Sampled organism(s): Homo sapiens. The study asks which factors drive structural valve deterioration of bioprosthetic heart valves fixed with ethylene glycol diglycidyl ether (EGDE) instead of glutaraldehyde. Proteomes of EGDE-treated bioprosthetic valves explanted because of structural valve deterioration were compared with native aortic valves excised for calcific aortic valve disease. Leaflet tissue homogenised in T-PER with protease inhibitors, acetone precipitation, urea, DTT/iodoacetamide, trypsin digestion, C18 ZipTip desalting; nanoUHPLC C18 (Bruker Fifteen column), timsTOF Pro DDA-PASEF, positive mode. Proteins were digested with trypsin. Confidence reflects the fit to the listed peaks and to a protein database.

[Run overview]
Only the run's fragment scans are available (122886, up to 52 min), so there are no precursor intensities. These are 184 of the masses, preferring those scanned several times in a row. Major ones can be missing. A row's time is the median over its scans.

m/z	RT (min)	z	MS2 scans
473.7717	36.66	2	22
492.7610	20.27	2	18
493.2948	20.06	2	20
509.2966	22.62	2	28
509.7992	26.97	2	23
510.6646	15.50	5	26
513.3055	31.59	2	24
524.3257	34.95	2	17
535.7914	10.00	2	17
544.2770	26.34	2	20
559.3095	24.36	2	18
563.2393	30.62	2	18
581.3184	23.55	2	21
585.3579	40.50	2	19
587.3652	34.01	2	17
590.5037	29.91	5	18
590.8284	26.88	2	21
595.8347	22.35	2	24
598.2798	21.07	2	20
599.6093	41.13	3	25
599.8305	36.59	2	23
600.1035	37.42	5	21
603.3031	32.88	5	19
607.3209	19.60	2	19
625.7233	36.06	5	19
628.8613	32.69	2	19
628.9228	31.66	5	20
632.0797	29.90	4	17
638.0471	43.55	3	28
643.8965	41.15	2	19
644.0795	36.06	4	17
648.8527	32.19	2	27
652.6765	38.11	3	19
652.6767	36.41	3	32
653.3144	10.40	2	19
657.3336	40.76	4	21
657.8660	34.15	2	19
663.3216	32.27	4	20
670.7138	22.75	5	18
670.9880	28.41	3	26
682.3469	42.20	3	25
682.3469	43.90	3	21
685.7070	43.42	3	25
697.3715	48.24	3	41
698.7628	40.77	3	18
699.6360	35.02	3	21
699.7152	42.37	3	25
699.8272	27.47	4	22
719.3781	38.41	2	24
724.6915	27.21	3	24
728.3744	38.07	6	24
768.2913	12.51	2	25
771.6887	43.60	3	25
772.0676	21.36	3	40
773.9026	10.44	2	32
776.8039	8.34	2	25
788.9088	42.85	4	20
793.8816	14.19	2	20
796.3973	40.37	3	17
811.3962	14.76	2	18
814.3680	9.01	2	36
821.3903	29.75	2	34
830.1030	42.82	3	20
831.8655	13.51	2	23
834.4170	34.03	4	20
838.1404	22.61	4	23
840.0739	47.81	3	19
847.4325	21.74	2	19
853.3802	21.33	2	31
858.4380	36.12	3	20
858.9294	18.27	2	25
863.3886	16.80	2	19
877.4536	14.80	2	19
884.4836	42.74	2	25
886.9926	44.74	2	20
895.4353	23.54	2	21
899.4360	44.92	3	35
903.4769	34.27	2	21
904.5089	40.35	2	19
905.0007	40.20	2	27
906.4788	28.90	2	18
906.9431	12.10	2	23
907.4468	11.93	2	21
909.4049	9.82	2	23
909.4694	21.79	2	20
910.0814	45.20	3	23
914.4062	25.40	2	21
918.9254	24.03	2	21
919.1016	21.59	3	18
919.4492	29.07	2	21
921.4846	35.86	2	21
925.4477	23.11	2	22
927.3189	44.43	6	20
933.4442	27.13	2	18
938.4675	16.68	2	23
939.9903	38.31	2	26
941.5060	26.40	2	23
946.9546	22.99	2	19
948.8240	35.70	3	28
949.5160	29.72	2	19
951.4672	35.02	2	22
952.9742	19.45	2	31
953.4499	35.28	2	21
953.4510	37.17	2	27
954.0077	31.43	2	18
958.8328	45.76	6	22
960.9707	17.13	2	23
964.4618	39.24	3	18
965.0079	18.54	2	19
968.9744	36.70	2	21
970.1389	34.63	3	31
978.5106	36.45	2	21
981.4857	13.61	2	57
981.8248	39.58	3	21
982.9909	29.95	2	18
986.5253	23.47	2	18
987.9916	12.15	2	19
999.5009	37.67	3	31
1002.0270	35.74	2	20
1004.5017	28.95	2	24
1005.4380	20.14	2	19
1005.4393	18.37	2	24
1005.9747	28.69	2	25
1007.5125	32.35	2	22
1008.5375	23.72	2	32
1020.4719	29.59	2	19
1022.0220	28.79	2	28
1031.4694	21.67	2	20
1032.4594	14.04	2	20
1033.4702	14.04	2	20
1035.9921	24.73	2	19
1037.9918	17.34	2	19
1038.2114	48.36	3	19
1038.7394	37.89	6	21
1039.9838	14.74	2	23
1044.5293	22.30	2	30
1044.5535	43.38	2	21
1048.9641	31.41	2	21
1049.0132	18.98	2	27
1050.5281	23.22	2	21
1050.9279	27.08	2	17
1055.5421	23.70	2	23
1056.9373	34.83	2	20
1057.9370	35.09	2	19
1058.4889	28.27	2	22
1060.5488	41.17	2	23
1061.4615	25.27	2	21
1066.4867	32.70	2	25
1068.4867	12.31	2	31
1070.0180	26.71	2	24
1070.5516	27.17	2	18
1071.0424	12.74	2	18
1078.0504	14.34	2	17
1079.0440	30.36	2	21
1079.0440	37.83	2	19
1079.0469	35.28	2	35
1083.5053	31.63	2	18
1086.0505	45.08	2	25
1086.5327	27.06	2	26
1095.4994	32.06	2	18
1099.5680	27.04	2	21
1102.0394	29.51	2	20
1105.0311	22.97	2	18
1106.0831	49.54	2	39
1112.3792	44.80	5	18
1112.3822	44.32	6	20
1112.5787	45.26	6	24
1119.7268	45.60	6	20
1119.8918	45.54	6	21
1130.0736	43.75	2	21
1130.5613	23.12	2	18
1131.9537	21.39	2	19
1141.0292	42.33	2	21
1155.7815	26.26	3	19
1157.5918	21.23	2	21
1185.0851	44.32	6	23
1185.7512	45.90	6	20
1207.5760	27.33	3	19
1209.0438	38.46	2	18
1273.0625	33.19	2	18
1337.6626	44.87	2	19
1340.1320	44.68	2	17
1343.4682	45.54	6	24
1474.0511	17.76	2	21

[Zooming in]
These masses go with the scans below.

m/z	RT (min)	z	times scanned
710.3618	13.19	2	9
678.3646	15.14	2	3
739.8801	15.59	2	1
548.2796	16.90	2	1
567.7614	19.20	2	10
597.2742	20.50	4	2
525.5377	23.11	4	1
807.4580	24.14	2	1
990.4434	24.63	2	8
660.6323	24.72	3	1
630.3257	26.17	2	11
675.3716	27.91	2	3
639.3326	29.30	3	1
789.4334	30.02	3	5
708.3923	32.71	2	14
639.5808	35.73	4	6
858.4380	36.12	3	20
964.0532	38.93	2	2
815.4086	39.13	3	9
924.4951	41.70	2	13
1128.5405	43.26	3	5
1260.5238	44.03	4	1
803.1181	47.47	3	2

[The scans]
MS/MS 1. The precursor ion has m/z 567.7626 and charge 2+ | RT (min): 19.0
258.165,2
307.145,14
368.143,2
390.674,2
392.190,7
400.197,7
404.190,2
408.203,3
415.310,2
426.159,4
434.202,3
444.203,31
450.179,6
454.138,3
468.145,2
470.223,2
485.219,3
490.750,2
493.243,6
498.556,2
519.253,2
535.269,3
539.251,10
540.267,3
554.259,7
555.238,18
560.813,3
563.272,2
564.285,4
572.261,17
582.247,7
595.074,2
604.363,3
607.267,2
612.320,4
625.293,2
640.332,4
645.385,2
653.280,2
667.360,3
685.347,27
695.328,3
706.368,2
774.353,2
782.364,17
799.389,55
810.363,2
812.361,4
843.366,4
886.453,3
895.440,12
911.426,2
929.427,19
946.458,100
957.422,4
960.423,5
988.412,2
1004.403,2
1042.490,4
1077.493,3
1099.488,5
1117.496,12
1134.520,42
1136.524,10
Peptide candidates:
* GMFNIQHC[Carbamidomethyl]K (confidence 0.99)
Assignments: y2 (307.145), y6²⁺ (400.197), internal QHC[Carbamidomethyl] (426.159), y3 (444.203), b4 (450.179), a5 (535.269), y8²⁺ (539.251), y4-NH3 (555.238), b5 (563.272), y4 (572.261), y5 (685.347), y6-NH3 (782.364), y6 (799.389), b7-H2O (810.363), y7-NH3 (929.427), y7 (946.458), a8 (960.423), b8 (988.412), y8 (1077.493), precursor (1134.520)

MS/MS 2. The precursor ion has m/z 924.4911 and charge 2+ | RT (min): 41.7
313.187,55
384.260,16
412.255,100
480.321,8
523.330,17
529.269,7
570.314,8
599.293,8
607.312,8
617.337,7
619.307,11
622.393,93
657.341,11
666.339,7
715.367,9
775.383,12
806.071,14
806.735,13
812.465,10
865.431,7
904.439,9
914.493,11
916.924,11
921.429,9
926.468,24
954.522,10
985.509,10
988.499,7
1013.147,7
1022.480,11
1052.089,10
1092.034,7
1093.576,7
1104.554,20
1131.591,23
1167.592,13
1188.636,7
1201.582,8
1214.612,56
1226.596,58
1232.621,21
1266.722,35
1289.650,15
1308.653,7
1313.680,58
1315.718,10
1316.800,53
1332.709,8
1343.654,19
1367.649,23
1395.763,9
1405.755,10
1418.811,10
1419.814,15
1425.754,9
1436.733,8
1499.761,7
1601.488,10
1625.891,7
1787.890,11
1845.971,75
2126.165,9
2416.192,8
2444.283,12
Peptide candidates:
* AQLVPLPPSTYVEFTVS (confidence 0.70)
Assignments: b3 (313.187), a4 (384.260), b4 (412.255), b6 (622.393), y11 (1226.596), b12 (1266.722), b13 (1395.763), y13 (1436.733)

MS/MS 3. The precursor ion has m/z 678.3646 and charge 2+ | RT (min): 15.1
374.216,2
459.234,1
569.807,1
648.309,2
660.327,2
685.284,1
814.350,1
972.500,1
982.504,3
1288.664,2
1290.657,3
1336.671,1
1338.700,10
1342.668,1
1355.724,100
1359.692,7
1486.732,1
Peptide candidates:
* NLRPMLAADAQR (confidence 0.60)
Assignments: y3 (374.216), y9 (972.500), b9 (982.504), precursor (1355.724)

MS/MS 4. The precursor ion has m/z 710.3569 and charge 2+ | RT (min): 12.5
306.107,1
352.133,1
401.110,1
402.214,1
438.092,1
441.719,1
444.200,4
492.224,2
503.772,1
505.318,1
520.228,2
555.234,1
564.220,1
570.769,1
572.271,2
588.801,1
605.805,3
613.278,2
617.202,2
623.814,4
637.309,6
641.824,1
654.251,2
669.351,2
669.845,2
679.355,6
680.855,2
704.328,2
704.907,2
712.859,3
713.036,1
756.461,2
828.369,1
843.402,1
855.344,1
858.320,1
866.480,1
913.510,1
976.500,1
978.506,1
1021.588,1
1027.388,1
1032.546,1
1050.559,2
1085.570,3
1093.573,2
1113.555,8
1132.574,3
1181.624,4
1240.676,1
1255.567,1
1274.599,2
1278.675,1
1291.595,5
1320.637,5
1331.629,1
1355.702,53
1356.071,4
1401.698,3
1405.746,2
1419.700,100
Peptide candidates:
* RLGM[Oxidation]FNIQHC[Carbamidomethyl]K (confidence 0.90)
Assignments: y3 (444.200), y4-NH3 (555.234), b10²⁺ (637.309), b8 (976.500), a9 (1085.570), b9 (1113.555), b10-H2O (1255.567), precursor (1419.700)

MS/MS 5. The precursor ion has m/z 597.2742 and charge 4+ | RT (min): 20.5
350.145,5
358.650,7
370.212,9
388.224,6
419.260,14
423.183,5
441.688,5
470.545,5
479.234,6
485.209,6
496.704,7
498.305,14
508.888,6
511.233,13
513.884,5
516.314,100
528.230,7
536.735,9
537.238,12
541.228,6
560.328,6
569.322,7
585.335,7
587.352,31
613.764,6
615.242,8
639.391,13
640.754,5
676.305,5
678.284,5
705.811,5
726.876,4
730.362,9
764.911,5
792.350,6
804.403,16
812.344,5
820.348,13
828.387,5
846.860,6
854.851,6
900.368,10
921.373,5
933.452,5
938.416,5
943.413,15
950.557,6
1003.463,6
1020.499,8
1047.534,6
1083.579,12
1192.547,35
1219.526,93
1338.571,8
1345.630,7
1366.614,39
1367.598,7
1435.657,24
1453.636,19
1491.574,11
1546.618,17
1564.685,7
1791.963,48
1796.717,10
Peptide candidates:
* INHC[Carbamidomethyl]RFDEFFSEGC[Carbamidomethyl]APGSKK (confidence 0.99)
Assignments: y4 (419.260), b11³⁺ (485.209), y5-H2O (498.305), y5 (516.314), b12³⁺ (528.230), b8²⁺ (536.735), b8²⁺ M+1 (537.238), y6 (587.352), y7-NH3 (730.362), y8 (804.403), b13²⁺ (820.348), b6 (828.387), b14²⁺ (900.368), y9 (933.452), b7 (943.413), y10-NH3 (1003.463), b9 (1219.526), b10 (1366.614), b11 (1453.636), b12-H2O (1564.685)

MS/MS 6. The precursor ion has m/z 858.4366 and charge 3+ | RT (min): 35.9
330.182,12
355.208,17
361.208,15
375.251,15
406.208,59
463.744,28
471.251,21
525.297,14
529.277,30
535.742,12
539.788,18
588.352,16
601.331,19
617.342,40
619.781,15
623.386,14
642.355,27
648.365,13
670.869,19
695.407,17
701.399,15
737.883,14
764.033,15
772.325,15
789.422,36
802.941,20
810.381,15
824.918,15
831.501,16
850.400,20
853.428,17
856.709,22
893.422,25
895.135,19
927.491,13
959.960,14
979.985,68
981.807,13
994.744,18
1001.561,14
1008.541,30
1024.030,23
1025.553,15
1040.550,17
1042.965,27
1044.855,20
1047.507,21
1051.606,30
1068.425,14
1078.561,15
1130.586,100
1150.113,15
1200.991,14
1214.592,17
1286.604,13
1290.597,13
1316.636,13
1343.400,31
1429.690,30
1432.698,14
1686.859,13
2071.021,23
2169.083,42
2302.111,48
Peptide candidates:
* KYNPIPSVQLMGN[Deamidated]GFHFLAGEPR (confidence 0.70)
* KYNPIPSVQ[Deamidated]LMGNGFHFLAGEPR (confidence 0.05)
Localization is not certain.
Assignments (best match): b3 (406.208), y8²⁺ (463.744), y5 (529.277), y6 (642.355), y7 (789.422), y10 (1130.586), y22-NH3²⁺ (1214.592), y19 (2071.021), b21 (2302.111)

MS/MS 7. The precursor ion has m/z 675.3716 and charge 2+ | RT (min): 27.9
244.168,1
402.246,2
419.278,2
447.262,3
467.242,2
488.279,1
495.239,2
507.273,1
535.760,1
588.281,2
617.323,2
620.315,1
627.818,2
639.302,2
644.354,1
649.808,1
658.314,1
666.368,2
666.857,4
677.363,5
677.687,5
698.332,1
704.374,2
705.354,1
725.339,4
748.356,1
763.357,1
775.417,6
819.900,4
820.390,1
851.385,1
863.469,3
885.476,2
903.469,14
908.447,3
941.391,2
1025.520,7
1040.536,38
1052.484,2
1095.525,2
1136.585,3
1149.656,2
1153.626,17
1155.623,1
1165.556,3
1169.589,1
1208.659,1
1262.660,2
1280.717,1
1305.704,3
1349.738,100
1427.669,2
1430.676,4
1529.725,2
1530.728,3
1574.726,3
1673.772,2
Peptide candidates:
* PVIHQEMIGGLR (confidence 0.99)
Assignments: y4 (402.246), precursor-H2O²⁺ (666.368), precursor-NH3²⁺ (666.857), b6 (704.374), y7 (775.417), y8-H2O (885.476), y8 (903.469), y9 (1040.536), y10-NH3 (1136.585), y10 (1153.626), precursor (1349.738)

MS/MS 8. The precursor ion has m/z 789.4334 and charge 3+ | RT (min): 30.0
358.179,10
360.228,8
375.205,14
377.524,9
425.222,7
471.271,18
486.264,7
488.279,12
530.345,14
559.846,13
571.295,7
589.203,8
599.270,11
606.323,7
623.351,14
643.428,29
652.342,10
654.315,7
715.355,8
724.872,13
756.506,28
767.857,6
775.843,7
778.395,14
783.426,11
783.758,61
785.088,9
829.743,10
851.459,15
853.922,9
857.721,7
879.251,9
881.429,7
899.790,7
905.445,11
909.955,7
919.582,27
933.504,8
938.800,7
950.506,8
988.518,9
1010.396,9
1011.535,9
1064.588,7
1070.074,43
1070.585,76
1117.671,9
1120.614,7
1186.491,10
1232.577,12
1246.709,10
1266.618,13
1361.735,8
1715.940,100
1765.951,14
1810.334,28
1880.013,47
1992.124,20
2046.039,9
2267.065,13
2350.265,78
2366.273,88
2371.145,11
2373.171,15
Peptide candidates:
* QVFLYPEKDEPTYILNIKR (confidence 0.99)
Assignments: b3-NH3 (358.179), internal VFL (360.228), b3 (375.205), b4 (488.279), y4 (530.345), internal PEKDE (599.270), y5 (643.428), b12-H2O²⁺ (715.355), y6 (756.506), precursor-H2O³⁺ (783.426), precursor-NH3³⁺ (783.758), b14-NH3²⁺ (853.922), b15-H2O²⁺ (909.955), y7 (919.582), b8-NH3 (988.518), y17²⁺ (1070.074), y17²⁺ M+1 (1070.585), y9 (1117.671), b10-NH3 (1232.577), y10 (1246.709), y11 (1361.735), y14 (1715.940), b17-H2O (2046.039), precursor (2366.273)

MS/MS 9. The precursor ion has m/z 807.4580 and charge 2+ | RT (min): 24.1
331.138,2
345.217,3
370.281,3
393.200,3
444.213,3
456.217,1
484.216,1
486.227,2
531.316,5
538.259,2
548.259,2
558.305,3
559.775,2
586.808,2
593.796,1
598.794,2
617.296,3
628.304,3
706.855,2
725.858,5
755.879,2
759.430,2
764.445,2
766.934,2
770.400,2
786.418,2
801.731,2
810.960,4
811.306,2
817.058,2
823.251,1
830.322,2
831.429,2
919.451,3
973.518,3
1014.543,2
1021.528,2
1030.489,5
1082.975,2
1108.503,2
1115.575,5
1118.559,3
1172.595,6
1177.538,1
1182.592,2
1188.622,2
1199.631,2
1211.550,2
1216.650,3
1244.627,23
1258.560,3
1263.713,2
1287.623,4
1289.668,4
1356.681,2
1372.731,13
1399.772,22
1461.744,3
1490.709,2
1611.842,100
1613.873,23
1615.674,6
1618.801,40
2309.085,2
Peptide candidates: unidentified

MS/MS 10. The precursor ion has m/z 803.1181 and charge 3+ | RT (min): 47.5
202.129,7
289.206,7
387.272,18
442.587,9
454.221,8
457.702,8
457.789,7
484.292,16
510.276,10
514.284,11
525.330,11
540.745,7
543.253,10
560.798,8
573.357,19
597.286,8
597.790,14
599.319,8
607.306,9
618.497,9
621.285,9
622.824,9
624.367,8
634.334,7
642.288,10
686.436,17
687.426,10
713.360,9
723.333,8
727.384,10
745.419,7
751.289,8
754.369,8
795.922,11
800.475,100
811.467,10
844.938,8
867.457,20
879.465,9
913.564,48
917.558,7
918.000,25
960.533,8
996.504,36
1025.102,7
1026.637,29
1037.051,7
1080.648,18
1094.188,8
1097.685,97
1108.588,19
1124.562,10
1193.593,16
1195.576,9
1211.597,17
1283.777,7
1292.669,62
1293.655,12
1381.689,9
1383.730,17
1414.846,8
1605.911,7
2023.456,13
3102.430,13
Peptide candidates:
* VENPNSLLEQSVALLNLWVIR (confidence 0.99)
Assignments: y3 (387.272), y4 (573.357), y5 (686.436), b7 (754.369), y6 (800.475), b8 (867.457), y7 (913.564), b9 (996.504), y8 (1026.637), y9-NH3 (1080.648), y9 (1097.685), b10 (1124.562), b11-H2O (1193.593), b11 (1211.597), y11 (1283.777), b12-H2O (1292.669), b12-NH3 (1293.655), b13 (1381.689)

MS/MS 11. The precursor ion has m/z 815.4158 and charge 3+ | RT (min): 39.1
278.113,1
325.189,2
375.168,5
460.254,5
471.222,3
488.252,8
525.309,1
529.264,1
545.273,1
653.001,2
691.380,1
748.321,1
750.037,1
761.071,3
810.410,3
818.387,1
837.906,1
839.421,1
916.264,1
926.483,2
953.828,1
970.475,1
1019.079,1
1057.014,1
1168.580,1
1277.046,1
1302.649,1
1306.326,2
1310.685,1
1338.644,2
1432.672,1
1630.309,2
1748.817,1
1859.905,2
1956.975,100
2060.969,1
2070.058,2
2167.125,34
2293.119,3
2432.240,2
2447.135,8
Peptide candidates:
* YNPIPSVQLMGNGFHFLAGEPR (confidence 0.90)
Assignments: b2 (278.113), internal NPI (325.189), b3 (375.168), a4 (460.254), b4-NH3 (471.222), b4 (488.252), y5 (529.264), y8 (926.483), y18-NH3²⁺ (970.475), y13 (1432.672), y17 (1859.905), y18 (1956.975), y19 (2070.058), y20 (2167.125)

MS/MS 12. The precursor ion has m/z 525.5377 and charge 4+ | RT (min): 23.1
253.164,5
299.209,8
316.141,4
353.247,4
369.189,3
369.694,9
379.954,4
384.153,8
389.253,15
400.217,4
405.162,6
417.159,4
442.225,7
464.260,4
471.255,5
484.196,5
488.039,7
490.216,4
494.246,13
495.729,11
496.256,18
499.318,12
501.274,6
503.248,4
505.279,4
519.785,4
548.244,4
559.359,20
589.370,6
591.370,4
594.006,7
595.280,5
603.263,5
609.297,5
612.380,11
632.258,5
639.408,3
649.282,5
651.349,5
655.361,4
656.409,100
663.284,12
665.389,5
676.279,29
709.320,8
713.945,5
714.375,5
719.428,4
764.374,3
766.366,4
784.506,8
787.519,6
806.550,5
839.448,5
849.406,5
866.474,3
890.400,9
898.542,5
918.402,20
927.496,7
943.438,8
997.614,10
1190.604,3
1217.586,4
Peptide candidates:
* [Carbamidomethyl]-HSHAGELEALGGVKPAVLTR (confidence 0.15)
* HSH[Carbamidomethyl]AGELEALGGVKPAVLTR (confidence 0.10)
* H[Carbamidomethyl]SHAGELEALGGVKPAVLTR (confidence 0.10)
Localization is not certain.
Assignments (best match): y3 (389.253), b4 (490.216), y10²⁺ (499.318), y5 (559.359), y12²⁺ (591.370), y6 (656.409), b6 (676.279), y7 (784.506), b8 (918.402), y10 (997.614)

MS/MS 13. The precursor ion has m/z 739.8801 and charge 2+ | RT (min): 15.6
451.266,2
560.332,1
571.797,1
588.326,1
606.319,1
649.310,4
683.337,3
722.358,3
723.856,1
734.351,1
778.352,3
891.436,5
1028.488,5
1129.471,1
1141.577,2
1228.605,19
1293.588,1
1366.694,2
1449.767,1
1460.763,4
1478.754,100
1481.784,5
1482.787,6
Peptide candidates:
* LHSLHLEGSC[Carbamidomethyl]LGR (confidence 0.99)
Assignments: b4 (451.266), a5 (560.332), b5 (588.326), y6 (649.310), y12²⁺ (683.337), y7 (778.352), y8 (891.436), y9 (1028.488), y10 (1141.577), y11 (1228.605), precursor (1478.754)

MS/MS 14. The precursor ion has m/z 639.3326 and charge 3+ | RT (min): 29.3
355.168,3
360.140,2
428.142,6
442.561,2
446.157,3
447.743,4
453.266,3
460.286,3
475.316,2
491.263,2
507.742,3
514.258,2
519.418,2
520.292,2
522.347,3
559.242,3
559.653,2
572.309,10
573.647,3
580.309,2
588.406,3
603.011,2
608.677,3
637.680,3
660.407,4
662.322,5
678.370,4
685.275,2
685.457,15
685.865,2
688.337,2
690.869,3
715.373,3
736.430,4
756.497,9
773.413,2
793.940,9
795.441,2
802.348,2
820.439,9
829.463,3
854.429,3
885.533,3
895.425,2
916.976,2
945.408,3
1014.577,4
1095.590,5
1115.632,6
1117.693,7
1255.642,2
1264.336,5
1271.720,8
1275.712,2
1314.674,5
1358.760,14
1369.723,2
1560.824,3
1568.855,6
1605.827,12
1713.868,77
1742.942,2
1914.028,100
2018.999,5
Peptide candidates:
* SNGADLSGVTEEAPLKLSK (confidence 0.90)
Assignments: internal TEE (360.140), b5-NH3 (428.142), y4 (475.316), y17³⁺ (572.309), y5 (588.406), b8-NH3 (685.275), y6 (685.457), y14²⁺ (736.430), y7 (756.497), y15²⁺ (793.940), y16-H2O²⁺ (820.439), y16²⁺ (829.463), y8 (885.533), y9 (1014.577), y10 (1115.632), y12 (1271.720), y13 (1358.760), y15-H2O (1568.855)

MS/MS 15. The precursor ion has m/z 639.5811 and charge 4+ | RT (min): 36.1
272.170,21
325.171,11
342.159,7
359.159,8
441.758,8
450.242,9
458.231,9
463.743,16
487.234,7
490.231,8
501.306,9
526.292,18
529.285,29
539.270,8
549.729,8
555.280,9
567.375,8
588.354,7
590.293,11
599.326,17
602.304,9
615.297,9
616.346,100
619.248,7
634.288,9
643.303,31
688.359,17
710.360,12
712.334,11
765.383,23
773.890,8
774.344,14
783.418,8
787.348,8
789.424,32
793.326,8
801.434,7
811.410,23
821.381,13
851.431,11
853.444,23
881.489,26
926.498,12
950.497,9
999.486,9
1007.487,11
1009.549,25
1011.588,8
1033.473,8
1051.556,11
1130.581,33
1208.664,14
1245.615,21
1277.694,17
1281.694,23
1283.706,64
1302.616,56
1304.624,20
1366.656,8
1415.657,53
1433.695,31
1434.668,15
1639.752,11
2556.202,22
Peptide candidates:
* KYNPIPSVQLMGN[Ammonia-loss]GFHFLAGEPR (confidence 0.35)
Assignments: y2 (272.170), internal GFH (342.159), y4 (458.231), y8²⁺ (463.743), a5 (588.354), b5-NH3 (599.326), b5 (616.346), y12-NH3²⁺ (634.288), b7-NH3 (783.418), y7 (789.424), b8-H2O (881.489), y8 (926.498), b9-H2O (1009.549), y10 (1130.581), y13 (1415.657), y15-NH3 (1639.752)

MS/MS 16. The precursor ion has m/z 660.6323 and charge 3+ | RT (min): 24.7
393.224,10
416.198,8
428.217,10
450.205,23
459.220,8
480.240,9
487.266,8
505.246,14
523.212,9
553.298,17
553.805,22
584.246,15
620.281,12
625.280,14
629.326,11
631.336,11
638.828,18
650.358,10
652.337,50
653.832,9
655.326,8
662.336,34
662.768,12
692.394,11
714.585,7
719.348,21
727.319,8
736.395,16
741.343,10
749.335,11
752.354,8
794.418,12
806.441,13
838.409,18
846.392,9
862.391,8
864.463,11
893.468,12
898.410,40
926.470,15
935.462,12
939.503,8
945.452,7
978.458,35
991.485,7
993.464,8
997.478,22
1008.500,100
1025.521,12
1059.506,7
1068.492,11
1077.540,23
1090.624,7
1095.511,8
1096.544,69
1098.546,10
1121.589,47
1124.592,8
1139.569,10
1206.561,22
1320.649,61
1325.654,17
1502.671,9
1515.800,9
Peptide candidates:
* FSGWYDADLSPAGHEEAK (confidence 0.60)
Assignments: y7 (741.343), y8 (838.409), y12-H2O (1206.561), y14 (1502.671)

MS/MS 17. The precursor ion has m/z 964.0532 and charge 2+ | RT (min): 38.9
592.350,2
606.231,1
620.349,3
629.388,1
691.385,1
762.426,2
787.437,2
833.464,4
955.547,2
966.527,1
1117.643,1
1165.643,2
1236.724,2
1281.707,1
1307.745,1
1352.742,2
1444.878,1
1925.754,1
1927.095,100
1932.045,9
Peptide candidates:
* AGLLGAHAAAITAYALTLTK (confidence 0.90)
Assignments: b7 (620.349), y6-NH3 (629.388), b8 (691.385), b9 (762.426), b10 (833.464), precursor-NH3²⁺ (955.547), y12 (1236.724), b14 (1281.707), y13 (1307.745), b15 (1352.742), precursor (1927.095)

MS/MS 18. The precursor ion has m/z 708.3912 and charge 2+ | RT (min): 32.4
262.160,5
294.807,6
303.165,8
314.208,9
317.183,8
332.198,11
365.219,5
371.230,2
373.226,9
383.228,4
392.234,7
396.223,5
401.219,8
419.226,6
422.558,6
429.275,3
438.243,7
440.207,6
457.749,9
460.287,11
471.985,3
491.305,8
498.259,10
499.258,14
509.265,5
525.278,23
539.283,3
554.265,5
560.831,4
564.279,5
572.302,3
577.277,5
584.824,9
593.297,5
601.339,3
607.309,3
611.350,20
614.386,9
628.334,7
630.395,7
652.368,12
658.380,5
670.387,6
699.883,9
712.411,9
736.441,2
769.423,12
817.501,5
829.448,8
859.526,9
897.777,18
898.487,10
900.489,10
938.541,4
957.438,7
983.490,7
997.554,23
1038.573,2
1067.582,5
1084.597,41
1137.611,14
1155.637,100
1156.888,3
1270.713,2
Peptide candidates:
* FLASVSTVLTSKY (confidence 0.99)
Assignments: internal TVL (314.208), internal TSK (317.183), b3 (332.198), internal LASV (371.230), b4-H2O (401.219), b4 (419.226), y4 (498.259), y5 (611.350), precursor-NH3²⁺ (699.883), y8 (898.487), y9 (997.554), y10-NH3 (1067.582), y10 (1084.597), y11-H2O (1137.611), y11 (1155.637)

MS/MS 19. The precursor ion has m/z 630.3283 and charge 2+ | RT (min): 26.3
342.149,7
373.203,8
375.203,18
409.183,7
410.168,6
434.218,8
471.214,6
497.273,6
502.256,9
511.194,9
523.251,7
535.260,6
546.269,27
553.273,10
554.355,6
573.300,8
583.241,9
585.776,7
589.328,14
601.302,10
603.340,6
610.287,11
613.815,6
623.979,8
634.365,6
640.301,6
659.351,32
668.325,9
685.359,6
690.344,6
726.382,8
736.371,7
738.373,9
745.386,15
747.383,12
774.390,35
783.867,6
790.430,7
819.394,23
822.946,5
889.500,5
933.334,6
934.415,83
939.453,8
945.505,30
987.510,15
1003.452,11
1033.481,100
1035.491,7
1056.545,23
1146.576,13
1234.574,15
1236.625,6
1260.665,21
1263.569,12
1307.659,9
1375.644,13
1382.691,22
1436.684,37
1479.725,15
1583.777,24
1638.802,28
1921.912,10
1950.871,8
Peptide candidates:
* LLVC[Carbamidomethyl]DLGNPMK (confidence 0.99)
Assignments: y3 (375.203), y5 (546.269), b5 (601.302), y6 (659.351), y7 (774.390), y8 (934.415), y9 (1033.481), y10 (1146.576)

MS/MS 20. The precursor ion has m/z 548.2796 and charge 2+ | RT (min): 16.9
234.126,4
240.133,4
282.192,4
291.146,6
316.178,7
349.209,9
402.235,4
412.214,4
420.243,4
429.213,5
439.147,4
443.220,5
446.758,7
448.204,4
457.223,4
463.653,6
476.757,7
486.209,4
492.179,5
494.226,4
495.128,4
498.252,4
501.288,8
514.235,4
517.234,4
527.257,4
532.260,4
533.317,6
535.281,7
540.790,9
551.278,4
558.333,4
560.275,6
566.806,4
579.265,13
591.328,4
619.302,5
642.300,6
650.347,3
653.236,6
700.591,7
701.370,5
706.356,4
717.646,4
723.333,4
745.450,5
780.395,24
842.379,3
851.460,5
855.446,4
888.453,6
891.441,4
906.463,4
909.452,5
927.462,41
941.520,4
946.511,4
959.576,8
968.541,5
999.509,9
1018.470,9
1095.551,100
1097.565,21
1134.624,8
Peptide candidates:
* PAFC[Carbamidomethyl]SLATTK (confidence 0.75)
Assignments: y3 (349.209), y4-H2O (402.235), y4 (420.243), y7 (780.395), y8-H2O (909.452), y8 (927.462), precursor (1095.551)

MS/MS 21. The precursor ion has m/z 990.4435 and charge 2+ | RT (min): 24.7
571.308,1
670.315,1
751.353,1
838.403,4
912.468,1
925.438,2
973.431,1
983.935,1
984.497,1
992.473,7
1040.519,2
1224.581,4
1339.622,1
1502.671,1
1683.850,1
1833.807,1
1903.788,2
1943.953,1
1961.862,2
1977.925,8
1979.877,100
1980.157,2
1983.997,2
Peptide candidates:
* FSGWYDADLSPAGHEEAK (confidence 0.90)
Assignments: y6 (670.315), y8 (838.403), y9 (925.438), y12 (1224.581), y13 (1339.622), y14 (1502.671), precursor (1979.877)

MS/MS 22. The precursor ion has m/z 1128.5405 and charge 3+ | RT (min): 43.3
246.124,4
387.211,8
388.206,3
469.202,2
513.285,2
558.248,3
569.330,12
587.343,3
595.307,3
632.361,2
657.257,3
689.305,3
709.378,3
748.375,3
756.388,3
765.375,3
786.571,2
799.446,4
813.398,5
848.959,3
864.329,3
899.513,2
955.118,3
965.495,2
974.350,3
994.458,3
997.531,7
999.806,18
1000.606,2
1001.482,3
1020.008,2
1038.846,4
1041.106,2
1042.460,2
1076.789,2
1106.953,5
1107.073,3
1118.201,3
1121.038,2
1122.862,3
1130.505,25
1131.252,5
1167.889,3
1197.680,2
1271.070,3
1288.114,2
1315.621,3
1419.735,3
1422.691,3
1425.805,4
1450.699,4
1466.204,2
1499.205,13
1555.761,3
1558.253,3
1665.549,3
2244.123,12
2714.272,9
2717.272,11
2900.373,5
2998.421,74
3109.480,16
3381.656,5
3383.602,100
Peptide candidates:
* C[Carbamidomethyl]LLPGQSGPLC[Carbamidomethyl]DALATYAAAC[Carbamidomethyl]QAAGATVHPWR (confidence 0.60)
Assignments: a2 (246.124), b3 (387.211), y4 (595.307), y14²⁺ (748.375), b7 (756.388), b8 (813.398), precursor-NH3³⁺ (1122.862), y28²⁺ (1450.699), y29²⁺ (1499.205), y30²⁺ (1555.761), y28 (2900.373)

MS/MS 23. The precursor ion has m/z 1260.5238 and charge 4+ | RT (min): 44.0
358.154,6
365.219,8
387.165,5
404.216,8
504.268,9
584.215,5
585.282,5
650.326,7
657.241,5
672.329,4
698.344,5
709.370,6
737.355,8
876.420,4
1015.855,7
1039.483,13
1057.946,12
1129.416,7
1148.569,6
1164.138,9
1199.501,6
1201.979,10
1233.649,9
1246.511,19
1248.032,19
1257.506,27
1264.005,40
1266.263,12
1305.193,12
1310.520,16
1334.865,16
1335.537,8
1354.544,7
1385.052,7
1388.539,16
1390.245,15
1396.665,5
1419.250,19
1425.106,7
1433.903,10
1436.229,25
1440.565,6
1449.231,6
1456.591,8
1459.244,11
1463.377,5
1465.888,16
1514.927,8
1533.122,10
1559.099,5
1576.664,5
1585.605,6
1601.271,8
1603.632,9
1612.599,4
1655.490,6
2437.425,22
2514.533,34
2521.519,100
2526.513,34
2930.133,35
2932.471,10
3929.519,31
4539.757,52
Peptide candidates: no confident match

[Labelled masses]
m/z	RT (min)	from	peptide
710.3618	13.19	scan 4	RLGM[Oxidation]FNIQHC[Carbamidomethyl]K
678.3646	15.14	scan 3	NLRPMLAADAQR (uncertain)
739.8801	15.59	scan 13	LHSLHLEGSC[Carbamidomethyl]LGR
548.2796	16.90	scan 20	PAFC[Carbamidomethyl]SLATTK (uncertain)
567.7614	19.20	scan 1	GMFNIQHC[Carbamidomethyl]K
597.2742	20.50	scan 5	INHC[Carbamidomethyl]RFDEFFSEGC[Carbamidomethyl]APGSKK
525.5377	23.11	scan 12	[Carbamidomethyl]-HSHAGELEALGGVKPAVLTR (only a guess)
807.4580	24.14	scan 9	unassigned
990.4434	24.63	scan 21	FSGWYDADLSPAGHEEAK
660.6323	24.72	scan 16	FSGWYDADLSPAGHEEAK (uncertain)
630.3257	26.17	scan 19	LLVC[Carbamidomethyl]DLGNPMK
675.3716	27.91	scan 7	PVIHQEMIGGLR
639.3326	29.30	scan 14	SNGADLSGVTEEAPLKLSK
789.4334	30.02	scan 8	QVFLYPEKDEPTYILNIKR
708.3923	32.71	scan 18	FLASVSTVLTSKY
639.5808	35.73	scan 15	KYNPIPSVQLMGN[Ammonia-loss]GFHFLAGEPR (only a guess)
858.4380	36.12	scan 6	KYNPIPSVQLMGN[Deamidated]GFHFLAGEPR (uncertain)
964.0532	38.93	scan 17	AGLLGAHAAAITAYALTLTK
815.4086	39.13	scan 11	YNPIPSVQLMGNGFHFLAGEPR
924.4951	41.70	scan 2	AQLVPLPPSTYVEFTVS (uncertain)
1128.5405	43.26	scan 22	C[Carbamidomethyl]LLPGQSGPLC[Carbamidomethyl]DALATYAAAC[Carbamidomethyl]QAAGATVHPWR (uncertain)
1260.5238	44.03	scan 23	unassigned
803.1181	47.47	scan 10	VENPNSLLEQSVALLNLWVIR